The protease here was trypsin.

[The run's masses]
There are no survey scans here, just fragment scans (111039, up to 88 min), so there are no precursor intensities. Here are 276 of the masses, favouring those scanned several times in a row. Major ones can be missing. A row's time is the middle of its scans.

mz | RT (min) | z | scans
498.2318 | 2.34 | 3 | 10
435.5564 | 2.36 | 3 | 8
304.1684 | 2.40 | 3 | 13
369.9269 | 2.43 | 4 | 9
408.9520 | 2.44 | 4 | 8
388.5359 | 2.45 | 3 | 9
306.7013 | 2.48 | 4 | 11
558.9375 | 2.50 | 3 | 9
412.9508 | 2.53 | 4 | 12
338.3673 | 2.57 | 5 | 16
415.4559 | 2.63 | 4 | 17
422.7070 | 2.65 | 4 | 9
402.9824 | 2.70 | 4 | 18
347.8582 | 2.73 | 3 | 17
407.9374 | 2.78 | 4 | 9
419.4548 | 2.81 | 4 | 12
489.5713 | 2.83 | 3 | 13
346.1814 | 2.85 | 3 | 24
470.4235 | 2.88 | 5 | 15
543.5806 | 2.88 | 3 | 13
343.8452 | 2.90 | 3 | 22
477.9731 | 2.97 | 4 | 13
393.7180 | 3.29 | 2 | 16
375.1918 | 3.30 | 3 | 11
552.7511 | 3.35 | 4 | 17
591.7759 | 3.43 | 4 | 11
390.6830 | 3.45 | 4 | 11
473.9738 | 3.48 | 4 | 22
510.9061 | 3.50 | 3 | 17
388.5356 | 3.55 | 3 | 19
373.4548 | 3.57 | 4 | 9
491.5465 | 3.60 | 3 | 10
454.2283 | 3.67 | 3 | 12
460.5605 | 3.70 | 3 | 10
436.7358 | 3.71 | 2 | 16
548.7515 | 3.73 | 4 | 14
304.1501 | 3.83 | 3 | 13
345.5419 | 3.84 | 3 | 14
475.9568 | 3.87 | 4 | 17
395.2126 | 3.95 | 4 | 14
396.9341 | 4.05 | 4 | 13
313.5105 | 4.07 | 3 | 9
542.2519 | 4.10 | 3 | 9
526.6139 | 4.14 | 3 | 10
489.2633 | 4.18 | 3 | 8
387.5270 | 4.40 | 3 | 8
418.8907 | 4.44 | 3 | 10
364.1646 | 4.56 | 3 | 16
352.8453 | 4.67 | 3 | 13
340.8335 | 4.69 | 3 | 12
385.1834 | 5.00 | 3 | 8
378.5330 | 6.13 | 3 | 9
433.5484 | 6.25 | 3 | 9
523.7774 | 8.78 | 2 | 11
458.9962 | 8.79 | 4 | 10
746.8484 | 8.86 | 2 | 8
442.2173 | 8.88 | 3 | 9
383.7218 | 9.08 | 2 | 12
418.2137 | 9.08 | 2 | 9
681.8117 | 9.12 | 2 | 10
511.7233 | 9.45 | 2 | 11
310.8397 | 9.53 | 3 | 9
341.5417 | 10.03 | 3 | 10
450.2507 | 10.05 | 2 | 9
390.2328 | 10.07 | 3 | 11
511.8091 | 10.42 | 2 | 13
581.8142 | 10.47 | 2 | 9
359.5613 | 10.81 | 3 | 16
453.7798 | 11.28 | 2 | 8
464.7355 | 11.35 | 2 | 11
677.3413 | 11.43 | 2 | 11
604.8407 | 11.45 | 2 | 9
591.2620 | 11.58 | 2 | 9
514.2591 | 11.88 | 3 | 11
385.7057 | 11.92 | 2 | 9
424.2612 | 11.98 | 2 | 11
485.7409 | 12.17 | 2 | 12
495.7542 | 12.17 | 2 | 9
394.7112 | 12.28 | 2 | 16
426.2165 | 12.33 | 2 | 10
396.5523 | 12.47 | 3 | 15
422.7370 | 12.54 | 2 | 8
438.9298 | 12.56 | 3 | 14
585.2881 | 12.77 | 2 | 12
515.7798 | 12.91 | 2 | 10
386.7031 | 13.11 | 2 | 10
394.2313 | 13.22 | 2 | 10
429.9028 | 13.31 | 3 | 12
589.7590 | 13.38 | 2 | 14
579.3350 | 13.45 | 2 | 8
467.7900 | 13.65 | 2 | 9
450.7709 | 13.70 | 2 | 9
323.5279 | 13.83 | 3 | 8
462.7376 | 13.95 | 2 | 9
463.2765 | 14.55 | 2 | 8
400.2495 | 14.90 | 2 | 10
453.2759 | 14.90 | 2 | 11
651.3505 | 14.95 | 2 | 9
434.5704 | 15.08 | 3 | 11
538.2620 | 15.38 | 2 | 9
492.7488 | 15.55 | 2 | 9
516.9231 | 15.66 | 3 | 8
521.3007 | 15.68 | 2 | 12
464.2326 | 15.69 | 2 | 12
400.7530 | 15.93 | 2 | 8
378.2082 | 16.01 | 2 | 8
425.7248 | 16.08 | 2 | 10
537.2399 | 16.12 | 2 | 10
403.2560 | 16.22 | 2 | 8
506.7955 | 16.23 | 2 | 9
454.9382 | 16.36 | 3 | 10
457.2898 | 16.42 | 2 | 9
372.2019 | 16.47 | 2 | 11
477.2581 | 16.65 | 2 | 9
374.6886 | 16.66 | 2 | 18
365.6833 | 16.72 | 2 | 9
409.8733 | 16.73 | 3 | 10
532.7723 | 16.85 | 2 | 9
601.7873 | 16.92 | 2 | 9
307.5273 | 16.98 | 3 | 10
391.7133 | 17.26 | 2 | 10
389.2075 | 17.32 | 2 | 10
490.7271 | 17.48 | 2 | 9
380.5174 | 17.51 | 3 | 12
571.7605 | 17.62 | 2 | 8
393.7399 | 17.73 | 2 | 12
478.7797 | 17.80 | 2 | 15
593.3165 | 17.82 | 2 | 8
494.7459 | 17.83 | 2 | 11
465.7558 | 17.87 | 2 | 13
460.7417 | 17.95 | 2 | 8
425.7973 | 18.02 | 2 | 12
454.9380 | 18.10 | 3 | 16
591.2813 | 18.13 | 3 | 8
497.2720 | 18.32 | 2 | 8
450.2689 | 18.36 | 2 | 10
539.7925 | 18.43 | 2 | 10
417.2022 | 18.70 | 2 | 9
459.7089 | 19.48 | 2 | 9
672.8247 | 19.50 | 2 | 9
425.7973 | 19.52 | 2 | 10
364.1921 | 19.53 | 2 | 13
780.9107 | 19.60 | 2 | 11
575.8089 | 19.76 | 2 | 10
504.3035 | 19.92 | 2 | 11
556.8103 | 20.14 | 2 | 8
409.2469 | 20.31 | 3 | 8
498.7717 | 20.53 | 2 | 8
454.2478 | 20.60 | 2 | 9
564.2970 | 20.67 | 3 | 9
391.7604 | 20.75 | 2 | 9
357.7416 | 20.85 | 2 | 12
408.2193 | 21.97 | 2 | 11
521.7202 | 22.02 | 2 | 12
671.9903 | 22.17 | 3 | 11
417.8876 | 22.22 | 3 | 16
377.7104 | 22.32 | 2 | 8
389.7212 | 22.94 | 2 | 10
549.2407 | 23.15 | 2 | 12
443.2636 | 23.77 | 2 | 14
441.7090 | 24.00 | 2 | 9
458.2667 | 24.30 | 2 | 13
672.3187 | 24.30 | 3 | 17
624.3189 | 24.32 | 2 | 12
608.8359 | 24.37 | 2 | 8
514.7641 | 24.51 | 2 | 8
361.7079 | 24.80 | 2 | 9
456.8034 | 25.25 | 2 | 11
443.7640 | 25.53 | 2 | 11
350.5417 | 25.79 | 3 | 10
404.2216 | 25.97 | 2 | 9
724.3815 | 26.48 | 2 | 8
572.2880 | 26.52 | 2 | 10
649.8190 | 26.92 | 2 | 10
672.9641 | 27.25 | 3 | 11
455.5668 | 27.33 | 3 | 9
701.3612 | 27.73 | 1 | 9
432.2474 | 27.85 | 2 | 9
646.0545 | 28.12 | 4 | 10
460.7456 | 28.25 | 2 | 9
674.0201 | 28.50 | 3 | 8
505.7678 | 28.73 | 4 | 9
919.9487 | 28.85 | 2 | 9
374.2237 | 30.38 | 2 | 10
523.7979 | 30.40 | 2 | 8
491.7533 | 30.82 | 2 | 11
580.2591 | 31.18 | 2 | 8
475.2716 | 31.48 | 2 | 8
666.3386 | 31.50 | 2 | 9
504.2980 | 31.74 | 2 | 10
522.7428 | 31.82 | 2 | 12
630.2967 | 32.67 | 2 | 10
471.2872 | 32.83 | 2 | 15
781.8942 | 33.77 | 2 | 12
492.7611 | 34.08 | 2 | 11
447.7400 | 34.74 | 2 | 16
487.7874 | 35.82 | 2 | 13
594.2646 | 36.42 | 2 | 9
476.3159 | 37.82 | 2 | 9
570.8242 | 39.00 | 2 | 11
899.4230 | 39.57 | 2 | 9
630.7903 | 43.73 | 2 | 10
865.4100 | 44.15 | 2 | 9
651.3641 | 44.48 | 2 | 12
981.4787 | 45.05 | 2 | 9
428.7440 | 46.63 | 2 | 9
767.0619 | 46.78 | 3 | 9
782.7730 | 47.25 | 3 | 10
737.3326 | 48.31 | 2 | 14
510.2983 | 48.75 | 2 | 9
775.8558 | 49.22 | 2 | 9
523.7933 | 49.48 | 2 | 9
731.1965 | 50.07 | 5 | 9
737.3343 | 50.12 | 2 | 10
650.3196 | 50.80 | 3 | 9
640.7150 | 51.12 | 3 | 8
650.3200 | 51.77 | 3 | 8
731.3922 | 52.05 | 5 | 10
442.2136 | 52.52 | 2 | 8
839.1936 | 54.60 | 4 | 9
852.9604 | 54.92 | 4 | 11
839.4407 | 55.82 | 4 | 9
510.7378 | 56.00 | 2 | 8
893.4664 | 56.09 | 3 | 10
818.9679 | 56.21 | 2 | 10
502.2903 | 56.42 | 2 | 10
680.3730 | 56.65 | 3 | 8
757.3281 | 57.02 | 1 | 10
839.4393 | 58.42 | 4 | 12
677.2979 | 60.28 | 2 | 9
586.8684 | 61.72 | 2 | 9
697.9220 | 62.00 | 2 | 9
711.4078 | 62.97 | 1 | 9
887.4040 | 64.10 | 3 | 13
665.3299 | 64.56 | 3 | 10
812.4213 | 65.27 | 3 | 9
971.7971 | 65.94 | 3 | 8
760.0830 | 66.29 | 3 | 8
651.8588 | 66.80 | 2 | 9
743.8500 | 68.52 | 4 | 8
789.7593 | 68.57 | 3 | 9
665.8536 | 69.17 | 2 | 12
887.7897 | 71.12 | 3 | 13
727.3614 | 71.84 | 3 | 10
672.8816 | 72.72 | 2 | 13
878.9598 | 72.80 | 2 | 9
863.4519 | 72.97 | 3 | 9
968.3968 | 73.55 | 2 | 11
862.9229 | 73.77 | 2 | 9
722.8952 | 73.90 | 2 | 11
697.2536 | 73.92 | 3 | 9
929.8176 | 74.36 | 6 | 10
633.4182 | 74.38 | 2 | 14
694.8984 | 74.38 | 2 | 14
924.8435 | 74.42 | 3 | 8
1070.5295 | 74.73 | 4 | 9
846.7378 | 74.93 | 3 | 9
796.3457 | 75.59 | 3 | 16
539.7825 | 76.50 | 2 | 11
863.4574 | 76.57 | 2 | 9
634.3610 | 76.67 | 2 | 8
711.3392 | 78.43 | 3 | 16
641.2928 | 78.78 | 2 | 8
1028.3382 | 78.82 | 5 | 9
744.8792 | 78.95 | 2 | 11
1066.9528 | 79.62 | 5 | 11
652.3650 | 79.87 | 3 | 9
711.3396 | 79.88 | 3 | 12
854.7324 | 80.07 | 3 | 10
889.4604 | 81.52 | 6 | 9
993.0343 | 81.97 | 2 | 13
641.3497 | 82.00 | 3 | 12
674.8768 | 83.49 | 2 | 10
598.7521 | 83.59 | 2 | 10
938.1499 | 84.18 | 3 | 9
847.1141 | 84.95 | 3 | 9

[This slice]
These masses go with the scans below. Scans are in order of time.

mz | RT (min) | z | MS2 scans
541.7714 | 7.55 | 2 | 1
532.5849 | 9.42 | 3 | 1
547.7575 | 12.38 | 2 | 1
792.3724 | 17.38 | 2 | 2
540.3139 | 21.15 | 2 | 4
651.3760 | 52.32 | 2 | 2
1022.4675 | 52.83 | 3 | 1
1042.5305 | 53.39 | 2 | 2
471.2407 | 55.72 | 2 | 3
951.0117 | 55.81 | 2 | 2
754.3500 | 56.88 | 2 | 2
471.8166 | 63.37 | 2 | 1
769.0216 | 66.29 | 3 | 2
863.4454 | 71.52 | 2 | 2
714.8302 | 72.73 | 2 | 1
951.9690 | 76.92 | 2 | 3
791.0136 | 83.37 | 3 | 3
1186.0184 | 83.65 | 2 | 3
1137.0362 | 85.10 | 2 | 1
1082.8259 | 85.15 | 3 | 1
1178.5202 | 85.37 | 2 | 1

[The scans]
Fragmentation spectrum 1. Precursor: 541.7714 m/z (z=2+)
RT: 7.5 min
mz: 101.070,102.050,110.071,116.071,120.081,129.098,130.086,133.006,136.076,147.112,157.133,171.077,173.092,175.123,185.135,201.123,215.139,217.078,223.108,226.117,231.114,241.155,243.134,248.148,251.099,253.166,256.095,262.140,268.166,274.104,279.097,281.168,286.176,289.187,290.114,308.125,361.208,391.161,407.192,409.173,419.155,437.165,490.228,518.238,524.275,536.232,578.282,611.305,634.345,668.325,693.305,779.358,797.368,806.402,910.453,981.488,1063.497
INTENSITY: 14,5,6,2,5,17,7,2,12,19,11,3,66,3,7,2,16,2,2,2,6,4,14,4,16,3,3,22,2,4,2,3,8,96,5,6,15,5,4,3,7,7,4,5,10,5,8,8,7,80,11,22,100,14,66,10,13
First choice: TAIEGSYVDK
Match confidence: 0.99
Fragment matches:
147.112: y1
262.140: y2
361.208: y3
524.275: y4
611.305: y5
668.325: y6
797.368: y7
910.453: y8
981.488: y9
173.092: b2
286.176: b3
130.086: y1-NH3
779.358: y7-H2O
268.166: b3-H2O
215.139: internal IE-CO
243.134: internal IE
256.095: internal EGS-H2O
274.104: internal EGS
290.114: internal GSY-H2O
308.125: internal GSY
407.192: internal GSYV
437.165: internal EGSY
136.076: imm(Y)

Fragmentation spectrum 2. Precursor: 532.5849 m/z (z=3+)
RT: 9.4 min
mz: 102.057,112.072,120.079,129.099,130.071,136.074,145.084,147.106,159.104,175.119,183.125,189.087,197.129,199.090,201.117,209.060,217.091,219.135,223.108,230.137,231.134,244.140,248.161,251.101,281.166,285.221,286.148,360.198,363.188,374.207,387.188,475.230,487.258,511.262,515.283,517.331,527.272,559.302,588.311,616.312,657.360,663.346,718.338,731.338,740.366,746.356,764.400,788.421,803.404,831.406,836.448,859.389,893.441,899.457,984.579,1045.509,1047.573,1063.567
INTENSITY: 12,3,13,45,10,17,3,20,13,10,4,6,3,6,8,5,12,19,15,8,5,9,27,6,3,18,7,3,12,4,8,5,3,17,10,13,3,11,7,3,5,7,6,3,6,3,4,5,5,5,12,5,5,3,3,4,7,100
First choice: SYEYHQTVLDNAR
Match confidence: 0.90
Fragment matches:
175.119: y1
360.198: y3
475.230: y4
588.311: y5
788.421: y7
527.272: y9++
251.101: b2
286.148: y5-NH3++
899.457: y8-NH3
746.356: y12-NH3++
223.108: a2
136.074: imm(Y)

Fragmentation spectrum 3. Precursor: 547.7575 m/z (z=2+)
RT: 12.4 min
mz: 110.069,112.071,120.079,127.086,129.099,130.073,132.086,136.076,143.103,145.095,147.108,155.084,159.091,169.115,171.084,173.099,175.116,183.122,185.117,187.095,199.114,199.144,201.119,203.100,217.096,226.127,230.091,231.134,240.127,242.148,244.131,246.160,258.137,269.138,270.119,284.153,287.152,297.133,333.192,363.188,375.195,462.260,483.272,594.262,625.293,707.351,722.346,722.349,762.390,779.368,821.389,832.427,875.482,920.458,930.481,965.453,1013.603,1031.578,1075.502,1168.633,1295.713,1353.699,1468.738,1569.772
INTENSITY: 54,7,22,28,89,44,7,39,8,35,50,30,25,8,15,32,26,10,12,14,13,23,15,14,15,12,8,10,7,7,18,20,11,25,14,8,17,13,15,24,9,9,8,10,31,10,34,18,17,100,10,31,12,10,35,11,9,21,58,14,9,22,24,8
First choice: QWGPSYEAR as its M+1 isotope
Match confidence: 0.99
Fragment matches:
175.116: y1
246.160: y2
375.195: y3
625.293: y5
722.346: y6
779.368: y7
965.453: y8
297.133: b2-H2O
287.152: a2
136.076: imm(Y)
159.091: imm(W)

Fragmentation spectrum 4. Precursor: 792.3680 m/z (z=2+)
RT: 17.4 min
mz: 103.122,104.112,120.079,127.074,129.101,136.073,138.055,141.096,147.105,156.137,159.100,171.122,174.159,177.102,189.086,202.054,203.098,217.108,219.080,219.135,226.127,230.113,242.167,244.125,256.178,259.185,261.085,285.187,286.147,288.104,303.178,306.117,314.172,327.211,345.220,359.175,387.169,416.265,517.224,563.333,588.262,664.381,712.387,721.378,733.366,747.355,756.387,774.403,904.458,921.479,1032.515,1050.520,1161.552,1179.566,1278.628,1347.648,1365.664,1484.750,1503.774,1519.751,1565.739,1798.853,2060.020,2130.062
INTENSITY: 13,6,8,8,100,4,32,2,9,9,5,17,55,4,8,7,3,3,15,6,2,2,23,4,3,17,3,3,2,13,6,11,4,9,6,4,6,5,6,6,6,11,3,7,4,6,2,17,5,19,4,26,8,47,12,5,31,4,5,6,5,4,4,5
First choice: AM[Oxidation]SVEEQETFIQR
Match confidence: 0.90
Fragment matches:
303.178: y2
416.265: y3
563.333: y4
664.381: y5
921.479: y7
1050.520: y8
1179.566: y9
1278.628: y10
1365.664: y11
219.080: b2
286.147: y2-NH3
904.458: y7-NH3
1032.515: y8-H2O
1161.552: y9-H2O
1347.648: y11-H2O
288.104: b3-H2O
387.169: b4-H2O
120.079: imm(F)

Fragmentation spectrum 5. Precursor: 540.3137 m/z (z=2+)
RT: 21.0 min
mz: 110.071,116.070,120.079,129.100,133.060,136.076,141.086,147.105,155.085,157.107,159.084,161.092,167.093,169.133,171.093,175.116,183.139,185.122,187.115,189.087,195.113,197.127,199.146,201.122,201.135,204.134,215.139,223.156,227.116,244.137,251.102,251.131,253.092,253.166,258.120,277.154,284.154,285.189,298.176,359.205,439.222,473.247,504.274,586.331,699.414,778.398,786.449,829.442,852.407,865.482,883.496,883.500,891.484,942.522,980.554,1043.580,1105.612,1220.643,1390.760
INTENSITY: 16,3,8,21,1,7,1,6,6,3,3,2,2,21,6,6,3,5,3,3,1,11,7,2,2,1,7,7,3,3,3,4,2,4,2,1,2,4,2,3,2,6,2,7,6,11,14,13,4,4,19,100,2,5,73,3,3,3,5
First choice: VPPSLLNPSR
Match confidence: 0.99
Fragment matches:
359.205: y3
473.247: y4
586.331: y5
699.414: y6
786.449: y7
883.500: y8
980.554: y9
197.127: b2
157.107: y1-H2O
244.137: y2-H2O
865.482: y8-H2O
169.133: a2
195.113: internal PP
201.122: internal SL
298.176: internal PSL

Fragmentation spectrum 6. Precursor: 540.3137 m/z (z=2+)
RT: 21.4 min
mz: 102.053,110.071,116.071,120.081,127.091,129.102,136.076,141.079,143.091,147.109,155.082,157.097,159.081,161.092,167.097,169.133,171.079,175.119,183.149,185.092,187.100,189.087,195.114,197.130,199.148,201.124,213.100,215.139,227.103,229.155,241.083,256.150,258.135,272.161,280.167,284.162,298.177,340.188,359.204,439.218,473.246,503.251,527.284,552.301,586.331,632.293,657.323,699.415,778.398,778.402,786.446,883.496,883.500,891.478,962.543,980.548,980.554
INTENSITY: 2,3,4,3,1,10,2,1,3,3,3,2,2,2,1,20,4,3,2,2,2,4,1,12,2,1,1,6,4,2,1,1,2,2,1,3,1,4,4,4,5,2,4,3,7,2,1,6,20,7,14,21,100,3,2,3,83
The same precursor as scan 5 and at about the same time. Recurring here: scan 5's b2, y3, y4, y5, y6, y7, y8 and y9.
First choice: VPPSLLNPSR
Match confidence: 0.99
Fragment matches:
175.119: y1
359.204: y3
473.246: y4
586.331: y5
699.415: y6
786.446: y7
883.500: y8
980.554: y9
197.130: b2
962.543: y9-H2O
169.133: a2
157.097: internal PS-CO
185.092: internal PS
195.114: internal PP
201.124: internal SL
280.167: internal PSL-H2O
298.177: internal PSL

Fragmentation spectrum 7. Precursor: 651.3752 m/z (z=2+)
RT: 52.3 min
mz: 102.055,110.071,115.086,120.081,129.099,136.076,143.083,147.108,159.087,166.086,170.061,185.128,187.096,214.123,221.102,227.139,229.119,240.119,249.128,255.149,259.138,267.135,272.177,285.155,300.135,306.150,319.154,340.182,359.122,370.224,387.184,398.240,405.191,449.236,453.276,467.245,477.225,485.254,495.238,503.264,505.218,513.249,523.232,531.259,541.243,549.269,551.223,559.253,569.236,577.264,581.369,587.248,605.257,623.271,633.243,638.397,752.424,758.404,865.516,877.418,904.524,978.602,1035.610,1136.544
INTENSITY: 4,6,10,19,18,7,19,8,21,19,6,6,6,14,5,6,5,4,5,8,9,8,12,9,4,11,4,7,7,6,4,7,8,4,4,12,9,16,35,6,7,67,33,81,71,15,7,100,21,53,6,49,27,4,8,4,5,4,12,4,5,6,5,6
First choice: AAAALKPELLGTF
Match confidence: 0.90
Fragment matches:
166.086: y1
267.135: y2
904.524: y8
143.083: b2
285.155: b4
398.240: b5
752.424: b8
865.516: b9
978.602: b10
1035.610: b11
249.128: y2-H2O
306.150: y3-H2O
758.404: y7-H2O
115.086: a2
102.055: imm(E)
120.081: imm(F)

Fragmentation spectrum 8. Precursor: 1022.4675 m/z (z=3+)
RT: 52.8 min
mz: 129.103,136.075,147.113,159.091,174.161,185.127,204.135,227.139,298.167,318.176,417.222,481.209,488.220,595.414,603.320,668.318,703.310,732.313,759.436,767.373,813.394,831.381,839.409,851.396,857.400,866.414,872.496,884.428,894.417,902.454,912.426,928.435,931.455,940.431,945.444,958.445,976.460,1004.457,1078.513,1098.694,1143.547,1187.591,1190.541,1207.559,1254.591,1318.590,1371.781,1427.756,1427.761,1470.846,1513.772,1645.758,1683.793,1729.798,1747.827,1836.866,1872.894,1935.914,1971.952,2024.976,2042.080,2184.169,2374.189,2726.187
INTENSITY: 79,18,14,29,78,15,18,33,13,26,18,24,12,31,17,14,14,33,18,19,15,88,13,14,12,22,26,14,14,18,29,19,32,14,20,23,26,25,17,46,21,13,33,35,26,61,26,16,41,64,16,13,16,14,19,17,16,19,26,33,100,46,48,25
First choice: VYGAGHM[Oxidation]VPFDQPENSLEM[Oxidation]VNDWVNGK
Match confidence: 0.90
Fragment matches:
147.113: y1
204.135: y2
318.176: y3
603.320: y5
931.455: y8
1078.513: y9
1207.559: y10
1747.827: y15
732.313: b7
831.381: b8
928.435: b9
1190.541: b11
1318.590: b12
129.103: y1-H2O
1143.547: y10-CH4SO
1683.793: y15-CH4SO
1729.798: y15-H2O
668.318: b7-CH4SO
1254.591: b12-CH4SO
136.075: imm(Y)
159.091: imm(W)

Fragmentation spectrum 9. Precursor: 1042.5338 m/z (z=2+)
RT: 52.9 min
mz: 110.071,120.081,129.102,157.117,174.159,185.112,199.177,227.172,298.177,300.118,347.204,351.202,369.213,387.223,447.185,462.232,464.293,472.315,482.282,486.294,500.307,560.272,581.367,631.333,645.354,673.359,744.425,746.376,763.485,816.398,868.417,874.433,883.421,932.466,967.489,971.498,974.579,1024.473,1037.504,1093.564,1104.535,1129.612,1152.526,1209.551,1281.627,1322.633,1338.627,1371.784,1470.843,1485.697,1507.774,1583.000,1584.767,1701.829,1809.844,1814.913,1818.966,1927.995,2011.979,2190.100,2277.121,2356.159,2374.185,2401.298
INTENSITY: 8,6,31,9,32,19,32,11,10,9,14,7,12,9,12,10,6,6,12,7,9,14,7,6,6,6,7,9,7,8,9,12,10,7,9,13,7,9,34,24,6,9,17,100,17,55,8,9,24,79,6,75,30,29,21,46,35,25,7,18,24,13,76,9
First choice: LATTLVYLGDYQNAVDTAR
Match confidence: 0.99
Fragment matches:
347.204: y3
462.232: y4
746.376: y7
874.433: y8
1037.504: y9
1152.526: y10
1209.551: y11
1322.633: y12
1485.697: y13
1584.767: y14
387.223: b4
500.307: b5
369.213: b4-H2O
581.367: b6-H2O
744.425: b7-H2O
472.315: a5

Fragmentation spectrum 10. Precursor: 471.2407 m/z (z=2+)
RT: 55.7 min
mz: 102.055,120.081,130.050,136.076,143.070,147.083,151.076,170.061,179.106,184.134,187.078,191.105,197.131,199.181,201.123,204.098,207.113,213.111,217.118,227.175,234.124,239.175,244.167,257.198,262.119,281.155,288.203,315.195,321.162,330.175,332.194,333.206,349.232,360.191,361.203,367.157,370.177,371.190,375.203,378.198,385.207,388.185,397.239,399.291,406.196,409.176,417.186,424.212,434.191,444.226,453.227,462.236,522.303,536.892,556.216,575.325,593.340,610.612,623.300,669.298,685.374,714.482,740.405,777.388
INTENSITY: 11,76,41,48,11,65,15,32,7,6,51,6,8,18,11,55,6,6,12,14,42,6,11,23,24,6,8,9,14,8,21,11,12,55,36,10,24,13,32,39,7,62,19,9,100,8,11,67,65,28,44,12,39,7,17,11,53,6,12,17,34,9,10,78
First choice: NFLSLYGQ
Match confidence: 0.98
Fragment matches:
204.098: y2
262.119: b2
375.203: b3
462.236: b4
575.325: b5
130.050: y1-NH3
444.226: b4-H2O
777.388: b7-H2O
234.124: a2
120.081: imm(F)
136.076: imm(Y)

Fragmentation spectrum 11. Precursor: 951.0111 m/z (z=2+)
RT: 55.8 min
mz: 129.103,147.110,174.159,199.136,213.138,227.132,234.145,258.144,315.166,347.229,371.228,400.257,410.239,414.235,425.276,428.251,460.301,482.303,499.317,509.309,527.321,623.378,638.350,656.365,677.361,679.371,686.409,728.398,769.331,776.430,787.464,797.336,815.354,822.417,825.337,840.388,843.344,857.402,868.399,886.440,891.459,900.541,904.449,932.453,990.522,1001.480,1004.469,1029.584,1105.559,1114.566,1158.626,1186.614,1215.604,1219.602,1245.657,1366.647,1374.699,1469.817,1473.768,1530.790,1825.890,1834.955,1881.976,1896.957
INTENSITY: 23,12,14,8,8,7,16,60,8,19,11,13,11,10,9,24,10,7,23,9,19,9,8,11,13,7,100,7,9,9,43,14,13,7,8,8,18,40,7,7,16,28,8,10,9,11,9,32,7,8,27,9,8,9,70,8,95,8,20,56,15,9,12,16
First choice: SGLLGVESEELTPEIISK
Match confidence: 0.99
Fragment matches:
234.145: y2
347.229: y3
686.409: y6
787.464: y7
900.541: y8
1029.584: y9
1158.626: y10
1245.657: y11
1374.699: y12
1473.768: y13
1530.790: y14
258.144: b3
371.228: b4
428.251: b5
527.321: b6
656.365: b7
1001.480: b10
1114.566: b11
1215.604: b12
129.103: y1-H2O
410.239: b5-H2O
509.309: b6-H2O
638.350: b7-H2O
400.257: a5

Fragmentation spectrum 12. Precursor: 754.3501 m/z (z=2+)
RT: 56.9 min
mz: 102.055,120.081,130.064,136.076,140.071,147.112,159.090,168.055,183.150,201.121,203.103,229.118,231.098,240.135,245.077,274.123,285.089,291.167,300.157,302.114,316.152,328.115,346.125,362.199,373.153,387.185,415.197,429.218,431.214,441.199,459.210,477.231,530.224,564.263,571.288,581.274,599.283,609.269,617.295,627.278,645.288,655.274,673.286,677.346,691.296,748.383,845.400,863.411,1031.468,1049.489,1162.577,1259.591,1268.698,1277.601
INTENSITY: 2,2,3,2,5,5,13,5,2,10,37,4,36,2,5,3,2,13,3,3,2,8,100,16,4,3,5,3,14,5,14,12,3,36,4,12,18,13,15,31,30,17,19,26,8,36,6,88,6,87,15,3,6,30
First choice: TEDLWDALSDASGK
Match confidence: 0.99
Fragment matches:
147.112: y1
291.167: y3
477.231: y5
564.263: y6
677.346: y7
748.383: y8
863.411: y9
1049.489: y10
1162.577: y11
1277.601: y12
231.098: b2
346.125: b3
459.210: b4
645.288: b5
1031.468: b9
845.400: y9-H2O
1259.591: y12-H2O
328.115: b3-H2O
441.199: b4-H2O
627.278: b5-H2O
203.103: a2
431.214: a4
617.295: a5
229.118: internal DL
245.077: internal ED
300.157: internal DAL
302.114: internal WD
316.152: internal LSD
373.153: internal WDA
387.185: internal DALS
415.197: internal DLW
530.224: internal DLWD
102.055: imm(E)
159.090: imm(W)

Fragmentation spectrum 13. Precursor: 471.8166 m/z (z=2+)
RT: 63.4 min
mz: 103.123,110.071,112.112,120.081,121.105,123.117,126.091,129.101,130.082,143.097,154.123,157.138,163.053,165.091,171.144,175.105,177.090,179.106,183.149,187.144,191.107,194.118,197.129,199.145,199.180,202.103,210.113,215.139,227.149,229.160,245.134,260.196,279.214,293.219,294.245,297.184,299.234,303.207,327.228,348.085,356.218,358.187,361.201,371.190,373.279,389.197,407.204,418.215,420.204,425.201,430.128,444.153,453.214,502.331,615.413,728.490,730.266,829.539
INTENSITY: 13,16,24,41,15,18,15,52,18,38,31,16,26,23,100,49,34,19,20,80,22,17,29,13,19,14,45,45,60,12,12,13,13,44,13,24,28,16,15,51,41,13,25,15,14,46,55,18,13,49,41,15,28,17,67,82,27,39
First choice: LTILEILK
Match confidence: 0.30
Competing matches: ITILELLK, 0.30; LTLIELLK, 0.30
These differ only by I and L, which have the same mass.
Fragment matches, assuming the first:
260.196: y2
373.279: y3
502.331: y4
615.413: y5
728.490: y6
829.539: y7
215.139: b2
129.101: y1-H2O
197.129: b2-H2O
187.144: a2
356.218: internal ILE

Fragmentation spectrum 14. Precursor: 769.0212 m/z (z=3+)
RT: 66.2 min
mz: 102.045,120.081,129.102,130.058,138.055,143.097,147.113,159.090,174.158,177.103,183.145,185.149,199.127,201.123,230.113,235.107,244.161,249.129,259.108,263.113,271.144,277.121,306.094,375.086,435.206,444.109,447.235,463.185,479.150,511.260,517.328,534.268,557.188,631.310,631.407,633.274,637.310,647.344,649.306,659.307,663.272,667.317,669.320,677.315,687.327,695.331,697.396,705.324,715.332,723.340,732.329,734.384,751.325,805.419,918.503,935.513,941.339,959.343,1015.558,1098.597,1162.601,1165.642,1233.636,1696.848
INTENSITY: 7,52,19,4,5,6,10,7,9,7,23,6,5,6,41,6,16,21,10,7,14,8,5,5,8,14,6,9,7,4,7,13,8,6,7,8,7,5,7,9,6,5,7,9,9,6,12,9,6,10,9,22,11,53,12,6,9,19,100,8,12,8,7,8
First choice: EFGFSDEM[Oxidation]IAM[Oxidation]PIASLSGGWK
Match confidence: 0.99
Fragment matches:
147.113: y1
447.235: y4
534.268: y5
647.344: y6
734.384: y7
805.419: y8
918.503: y9
1015.558: y10
1162.601: y11
1233.636: y12
277.121: b2
959.343: b8
129.102: y1-H2O
1098.597: y11-CH4SO
259.108: b2-H2O
941.339: b8-H2O
201.123: internal SL
235.107: internal FS
120.081: imm(F)
159.090: imm(W)

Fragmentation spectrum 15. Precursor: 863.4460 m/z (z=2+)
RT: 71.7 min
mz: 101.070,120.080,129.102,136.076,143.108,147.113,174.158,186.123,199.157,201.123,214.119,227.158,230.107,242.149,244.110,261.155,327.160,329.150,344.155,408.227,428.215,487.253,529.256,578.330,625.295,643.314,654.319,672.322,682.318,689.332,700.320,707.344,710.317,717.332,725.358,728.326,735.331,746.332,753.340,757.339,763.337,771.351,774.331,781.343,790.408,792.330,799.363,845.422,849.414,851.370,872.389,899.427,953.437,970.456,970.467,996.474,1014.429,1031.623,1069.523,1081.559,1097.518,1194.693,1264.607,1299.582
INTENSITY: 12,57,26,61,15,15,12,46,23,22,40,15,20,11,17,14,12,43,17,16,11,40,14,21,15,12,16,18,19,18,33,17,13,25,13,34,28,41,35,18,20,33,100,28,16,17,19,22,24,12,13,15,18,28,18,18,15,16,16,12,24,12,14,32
First choice: ADNETYLQVLGIFNK as its M+1 isotope
Match confidence: 0.60
Fragment matches:
147.113: y1
261.155: y2
408.227: y3
578.330: y5
1031.623: y9
1194.693: y10
129.102: y1-H2O
101.070: imm(Q)
120.080: imm(F)
136.076: imm(Y)

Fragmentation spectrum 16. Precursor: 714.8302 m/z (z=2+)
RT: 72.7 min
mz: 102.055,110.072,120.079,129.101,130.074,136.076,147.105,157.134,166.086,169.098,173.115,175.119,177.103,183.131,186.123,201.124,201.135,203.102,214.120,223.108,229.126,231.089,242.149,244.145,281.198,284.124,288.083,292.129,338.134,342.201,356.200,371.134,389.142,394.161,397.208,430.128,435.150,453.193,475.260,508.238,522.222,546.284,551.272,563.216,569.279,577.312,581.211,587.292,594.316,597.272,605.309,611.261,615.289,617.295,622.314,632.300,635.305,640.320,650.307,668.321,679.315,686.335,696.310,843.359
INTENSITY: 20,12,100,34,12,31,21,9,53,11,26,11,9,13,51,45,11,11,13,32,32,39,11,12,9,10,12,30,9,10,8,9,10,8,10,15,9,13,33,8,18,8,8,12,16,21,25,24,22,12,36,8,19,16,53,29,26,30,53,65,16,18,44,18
First choice: TEYQLLDIDDGF
Match confidence: 0.99
Fragment matches:
166.086: y1
223.108: y2
338.134: y3
394.161: b3
522.222: b4
635.305: b5
435.150: y4-H2O
617.295: b5-H2O
203.102: a2
288.083: internal DDG
342.201: internal LLD
102.055: imm(E)
120.079: imm(F)
136.076: imm(Y)

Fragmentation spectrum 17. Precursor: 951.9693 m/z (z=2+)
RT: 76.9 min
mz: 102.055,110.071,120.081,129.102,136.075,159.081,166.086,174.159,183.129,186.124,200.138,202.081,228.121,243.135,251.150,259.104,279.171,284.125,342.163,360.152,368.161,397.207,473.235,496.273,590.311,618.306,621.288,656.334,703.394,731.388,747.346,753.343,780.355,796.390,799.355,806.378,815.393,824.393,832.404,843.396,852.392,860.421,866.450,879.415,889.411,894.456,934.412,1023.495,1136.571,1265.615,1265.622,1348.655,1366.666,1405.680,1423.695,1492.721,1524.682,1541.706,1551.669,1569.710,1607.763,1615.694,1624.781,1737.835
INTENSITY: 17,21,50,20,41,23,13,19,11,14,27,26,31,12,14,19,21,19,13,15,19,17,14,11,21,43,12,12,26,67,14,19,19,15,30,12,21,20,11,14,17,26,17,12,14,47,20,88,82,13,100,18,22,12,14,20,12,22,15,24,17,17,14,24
First choice: YGFIHLYELETGSNLF
Match confidence: 0.99
Fragment matches:
166.086: y1
279.171: y2
368.161: b3
618.306: b5
731.388: b6
894.456: b7
1023.495: b8
1136.571: b9
1265.622: b10
1366.666: b11
1423.695: b12
1624.781: b14
1737.835: b15
621.288: y6-NH3
1348.655: b11-H2O
1405.680: b12-H2O
1492.721: b13-H2O
1607.763: b14-NH3
860.421: b15-H2O++
590.311: a5
703.394: a6
202.081: internal SN
243.135: internal EL
251.150: internal IH
259.104: internal GSN
360.152: internal TGSN
102.055: imm(E)
110.071: imm(H)
120.081: imm(F)
136.075: imm(Y)

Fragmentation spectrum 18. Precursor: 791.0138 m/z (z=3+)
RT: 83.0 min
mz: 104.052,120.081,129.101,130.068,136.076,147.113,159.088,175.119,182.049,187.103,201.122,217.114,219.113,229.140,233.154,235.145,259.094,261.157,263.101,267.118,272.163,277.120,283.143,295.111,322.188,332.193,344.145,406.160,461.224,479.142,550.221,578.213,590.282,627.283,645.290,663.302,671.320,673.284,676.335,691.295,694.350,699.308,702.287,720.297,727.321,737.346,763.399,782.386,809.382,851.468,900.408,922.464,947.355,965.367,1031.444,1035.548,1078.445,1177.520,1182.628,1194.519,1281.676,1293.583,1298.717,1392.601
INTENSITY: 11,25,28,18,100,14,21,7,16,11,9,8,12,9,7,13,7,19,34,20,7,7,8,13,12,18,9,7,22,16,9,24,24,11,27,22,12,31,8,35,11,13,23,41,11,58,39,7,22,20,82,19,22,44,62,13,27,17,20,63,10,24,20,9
First choice: DM[Oxidation]TDVWSGGIVYMYFEEANK
Match confidence: 0.99
Fragment matches:
147.113: y1
261.157: y2
332.193: y3
590.282: y5
737.346: y6
900.408: y7
1031.444: y8
1194.519: y9
1293.583: y10
479.142: b4
578.213: b5
965.367: b9
1078.445: b10
1177.520: b11
129.101: y1-H2O
947.355: b9-H2O
550.221: a5
259.094: internal EE
267.118: internal YM-CO
277.120: internal FE
295.111: internal YM
406.160: internal FEE
104.052: imm(M)
120.081: imm(F)
136.076: imm(Y)

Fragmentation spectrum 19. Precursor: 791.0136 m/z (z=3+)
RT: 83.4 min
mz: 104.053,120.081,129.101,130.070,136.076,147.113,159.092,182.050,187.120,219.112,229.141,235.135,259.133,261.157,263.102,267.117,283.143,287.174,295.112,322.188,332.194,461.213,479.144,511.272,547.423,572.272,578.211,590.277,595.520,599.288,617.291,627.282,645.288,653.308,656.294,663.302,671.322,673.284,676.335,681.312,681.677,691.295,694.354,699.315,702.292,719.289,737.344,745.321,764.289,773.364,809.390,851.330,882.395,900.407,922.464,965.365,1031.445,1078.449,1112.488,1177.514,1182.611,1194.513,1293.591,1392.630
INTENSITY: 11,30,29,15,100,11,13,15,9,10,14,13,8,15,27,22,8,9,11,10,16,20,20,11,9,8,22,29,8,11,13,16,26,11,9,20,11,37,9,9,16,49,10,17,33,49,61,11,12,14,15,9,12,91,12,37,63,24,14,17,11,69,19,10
The same precursor as scan 18 and at about the same time. Shared peaks include scan 18's y2, y3, y5, y6, y7, y8, y9 and y10.
First choice: DM[Oxidation]TDVWSGGIVYMYFEEANK
Match confidence: 0.99
Fragment matches:
147.113: y1
261.157: y2
332.194: y3
590.277: y5
737.344: y6
900.407: y7
1031.445: y8
1194.513: y9
1293.591: y10
479.144: b4
578.211: b5
764.289: b6
851.330: b7
965.365: b9
1078.449: b10
1177.514: b11
129.101: y1-H2O
572.272: y5-H2O
882.395: y7-H2O
267.117: internal YM-CO
295.112: internal YM
104.053: imm(M)
120.081: imm(F)
136.076: imm(Y)
159.092: imm(W)

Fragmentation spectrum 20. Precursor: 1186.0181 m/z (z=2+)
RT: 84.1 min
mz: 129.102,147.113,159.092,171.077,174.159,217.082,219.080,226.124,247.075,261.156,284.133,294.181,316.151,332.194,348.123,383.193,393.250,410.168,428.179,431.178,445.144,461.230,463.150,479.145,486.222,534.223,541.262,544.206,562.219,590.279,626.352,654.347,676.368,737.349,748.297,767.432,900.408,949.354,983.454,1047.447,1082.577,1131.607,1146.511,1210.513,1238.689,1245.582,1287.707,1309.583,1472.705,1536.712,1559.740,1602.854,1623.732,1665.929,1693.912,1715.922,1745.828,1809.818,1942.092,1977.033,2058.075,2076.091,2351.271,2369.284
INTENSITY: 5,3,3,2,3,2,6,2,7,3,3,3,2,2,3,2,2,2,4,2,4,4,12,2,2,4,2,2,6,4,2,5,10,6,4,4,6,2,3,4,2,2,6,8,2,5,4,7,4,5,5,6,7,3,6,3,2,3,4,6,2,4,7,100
The same neutral mass as scan 18, in a different charge state. A modification may sit on another residue here, which would move the fragments between the two sites. Recurring here: that scan's y1, y2, y3, y5, y6 and y7.
First choice: DMTDVWSGGIVYM[Oxidation]YFEEANK
Match confidence: 0.99
Fragment matches:
147.113: y1
261.156: y2
332.194: y3
461.230: y4
590.279: y5
737.349: y6
900.408: y7
1047.447: y8
1210.513: y9
1309.583: y10
1536.712: y13
1623.732: y14
1809.818: y15
247.075: b2
348.123: b3
463.150: b4
562.219: b5
748.297: b6
129.102: y1-H2O
983.454: y8-CH4SO
1146.511: y9-CH4SO
1245.582: y10-CH4SO
1472.705: y13-CH4SO
1559.740: y14-CH4SO
1745.828: y15-CH4SO
445.144: b4-H2O
544.206: b5-H2O
219.080: a2
534.223: a5
316.151: internal TDV
159.092: imm(W)

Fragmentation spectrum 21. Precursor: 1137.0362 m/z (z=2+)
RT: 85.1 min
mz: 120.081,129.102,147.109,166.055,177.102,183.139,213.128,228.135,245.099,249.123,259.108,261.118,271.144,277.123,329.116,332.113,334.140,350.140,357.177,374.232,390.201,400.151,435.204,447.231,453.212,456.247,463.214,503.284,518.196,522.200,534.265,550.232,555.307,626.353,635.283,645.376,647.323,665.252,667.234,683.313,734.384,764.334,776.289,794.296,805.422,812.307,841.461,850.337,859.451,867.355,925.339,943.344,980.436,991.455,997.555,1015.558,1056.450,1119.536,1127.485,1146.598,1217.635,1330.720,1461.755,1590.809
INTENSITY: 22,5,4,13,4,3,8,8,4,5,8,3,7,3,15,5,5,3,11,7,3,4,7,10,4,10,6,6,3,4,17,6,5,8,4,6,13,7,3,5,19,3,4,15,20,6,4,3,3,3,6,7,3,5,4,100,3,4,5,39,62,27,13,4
Relative to scan 14, the neutral mass is about 31.98 Da lighter. Recurring here: scan 14's b2, y4, y5, y7, y8 and y10.
First choice: EFGFSDEMIAMPIASLSGGWK
Match confidence: 0.99
Fragment matches:
447.231: y4
534.265: y5
734.384: y7
805.422: y8
1015.558: y10
1146.598: y11
1217.635: y12
1330.720: y13
1461.755: y14
1590.809: y15
277.123: b2
334.140: b3
812.307: b7
943.344: b8
1056.450: b9
1127.485: b10
129.102: y1-H2O
997.555: y10-H2O
259.108: b2-H2O
550.232: b5-H2O
665.252: b6-H2O
794.296: b7-H2O
925.339: b8-H2O
249.123: a2
120.081: imm(F)

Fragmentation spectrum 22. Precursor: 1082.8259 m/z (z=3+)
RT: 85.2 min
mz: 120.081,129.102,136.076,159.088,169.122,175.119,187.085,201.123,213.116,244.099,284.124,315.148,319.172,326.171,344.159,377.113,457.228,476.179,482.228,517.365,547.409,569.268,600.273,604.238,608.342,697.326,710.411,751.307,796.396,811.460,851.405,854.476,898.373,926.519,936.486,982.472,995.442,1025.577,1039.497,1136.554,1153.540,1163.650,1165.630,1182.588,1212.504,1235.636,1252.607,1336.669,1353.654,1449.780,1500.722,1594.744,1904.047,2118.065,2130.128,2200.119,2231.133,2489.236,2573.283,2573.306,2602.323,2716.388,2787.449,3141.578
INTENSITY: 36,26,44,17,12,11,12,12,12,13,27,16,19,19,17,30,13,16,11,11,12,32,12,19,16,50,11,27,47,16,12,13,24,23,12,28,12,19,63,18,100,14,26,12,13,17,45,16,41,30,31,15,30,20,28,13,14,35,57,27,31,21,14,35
First choice: NDM[Oxidation]VQFFGEQLEGYAFTVNGWVQSYGSR as its M+1 isotope
Match confidence: 0.90
Fragment matches:
175.119: y1
319.172: y3
569.268: y5
697.326: y6
796.396: y7
982.472: y8
1039.497: y9
1153.540: y10
1252.607: y11
1353.654: y12
1500.722: y13
377.113: b3
476.179: b4
604.238: b5
751.307: b6
898.373: b7
1212.504: b10
201.123: internal TV
120.081: imm(F)
136.076: imm(Y)

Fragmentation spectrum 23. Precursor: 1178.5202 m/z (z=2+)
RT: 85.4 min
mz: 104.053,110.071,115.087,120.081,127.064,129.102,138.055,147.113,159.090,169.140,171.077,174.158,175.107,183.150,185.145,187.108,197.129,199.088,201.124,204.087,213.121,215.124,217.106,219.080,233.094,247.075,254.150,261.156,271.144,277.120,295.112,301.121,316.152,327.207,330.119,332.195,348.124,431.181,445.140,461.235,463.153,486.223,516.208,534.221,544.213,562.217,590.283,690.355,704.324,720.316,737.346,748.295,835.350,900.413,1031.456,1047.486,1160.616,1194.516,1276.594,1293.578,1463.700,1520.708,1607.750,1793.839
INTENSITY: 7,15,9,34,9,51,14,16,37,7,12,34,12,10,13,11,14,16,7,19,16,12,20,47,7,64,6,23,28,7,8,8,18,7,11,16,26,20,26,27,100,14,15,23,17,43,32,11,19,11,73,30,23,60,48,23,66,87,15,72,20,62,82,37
First choice: DMTDVWSGGIVYMYFEEANK as its M+1 isotope
Match confidence: 0.99
Fragment matches:
147.113: y1
261.156: y2
332.195: y3
461.235: y4
590.283: y5
737.346: y6
900.413: y7
1031.456: y8
1194.516: y9
1293.578: y10
1463.700: y12
1520.708: y13
1607.750: y14
1793.839: y15
247.075: b2
348.124: b3
463.153: b4
562.217: b5
748.295: b6
129.102: y1-H2O
720.316: y6-NH3
445.140: b4-H2O
544.213: b5-H2O
219.080: a2
534.221: a5
233.094: internal MT
277.120: internal FE
295.112: internal YM
316.152: internal TDV
327.207: internal GGIV
104.053: imm(M)
120.081: imm(F)
159.090: imm(W)

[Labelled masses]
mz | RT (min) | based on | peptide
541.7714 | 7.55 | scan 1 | TAIEGSYVDK
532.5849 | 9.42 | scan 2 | SYEYHQTVLDNAR
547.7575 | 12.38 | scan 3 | QWGPSYEAR as its M+1 isotope
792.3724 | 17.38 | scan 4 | AM[Oxidation]SVEEQETFIQR
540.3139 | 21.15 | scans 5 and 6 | VPPSLLNPSR
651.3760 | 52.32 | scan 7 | AAAALKPELLGTF
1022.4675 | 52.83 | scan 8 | VYGAGHM[Oxidation]VPFDQPENSLEM[Oxidation]VNDWVNGK
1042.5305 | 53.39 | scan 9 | LATTLVYLGDYQNAVDTAR
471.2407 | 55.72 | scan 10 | NFLSLYGQ
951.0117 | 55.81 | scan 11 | SGLLGVESEELTPEIISK
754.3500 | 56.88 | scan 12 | TEDLWDALSDASGK
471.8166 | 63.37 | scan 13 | LTILEILK (I or L uncertain)
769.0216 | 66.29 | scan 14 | EFGFSDEM[Oxidation]IAM[Oxidation]PIASLSGGWK
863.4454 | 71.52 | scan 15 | ADNETYLQVLGIFNK as its M+1 isotope (uncertain)
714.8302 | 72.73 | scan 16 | TEYQLLDIDDGF
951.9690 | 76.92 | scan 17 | YGFIHLYELETGSNLF
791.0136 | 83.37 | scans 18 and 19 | DM[Oxidation]TDVWSGGIVYMYFEEANK
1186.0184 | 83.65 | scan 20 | DMTDVWSGGIVYM[Oxidation]YFEEANK
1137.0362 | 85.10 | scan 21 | EFGFSDEMIAMPIASLSGGWK
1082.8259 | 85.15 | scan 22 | NDM[Oxidation]VQFFGEQLEGYAFTVNGWVQSYGSR as its M+1 isotope
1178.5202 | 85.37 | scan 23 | DMTDVWSGGIVYMYFEEANK as its M+1 isotope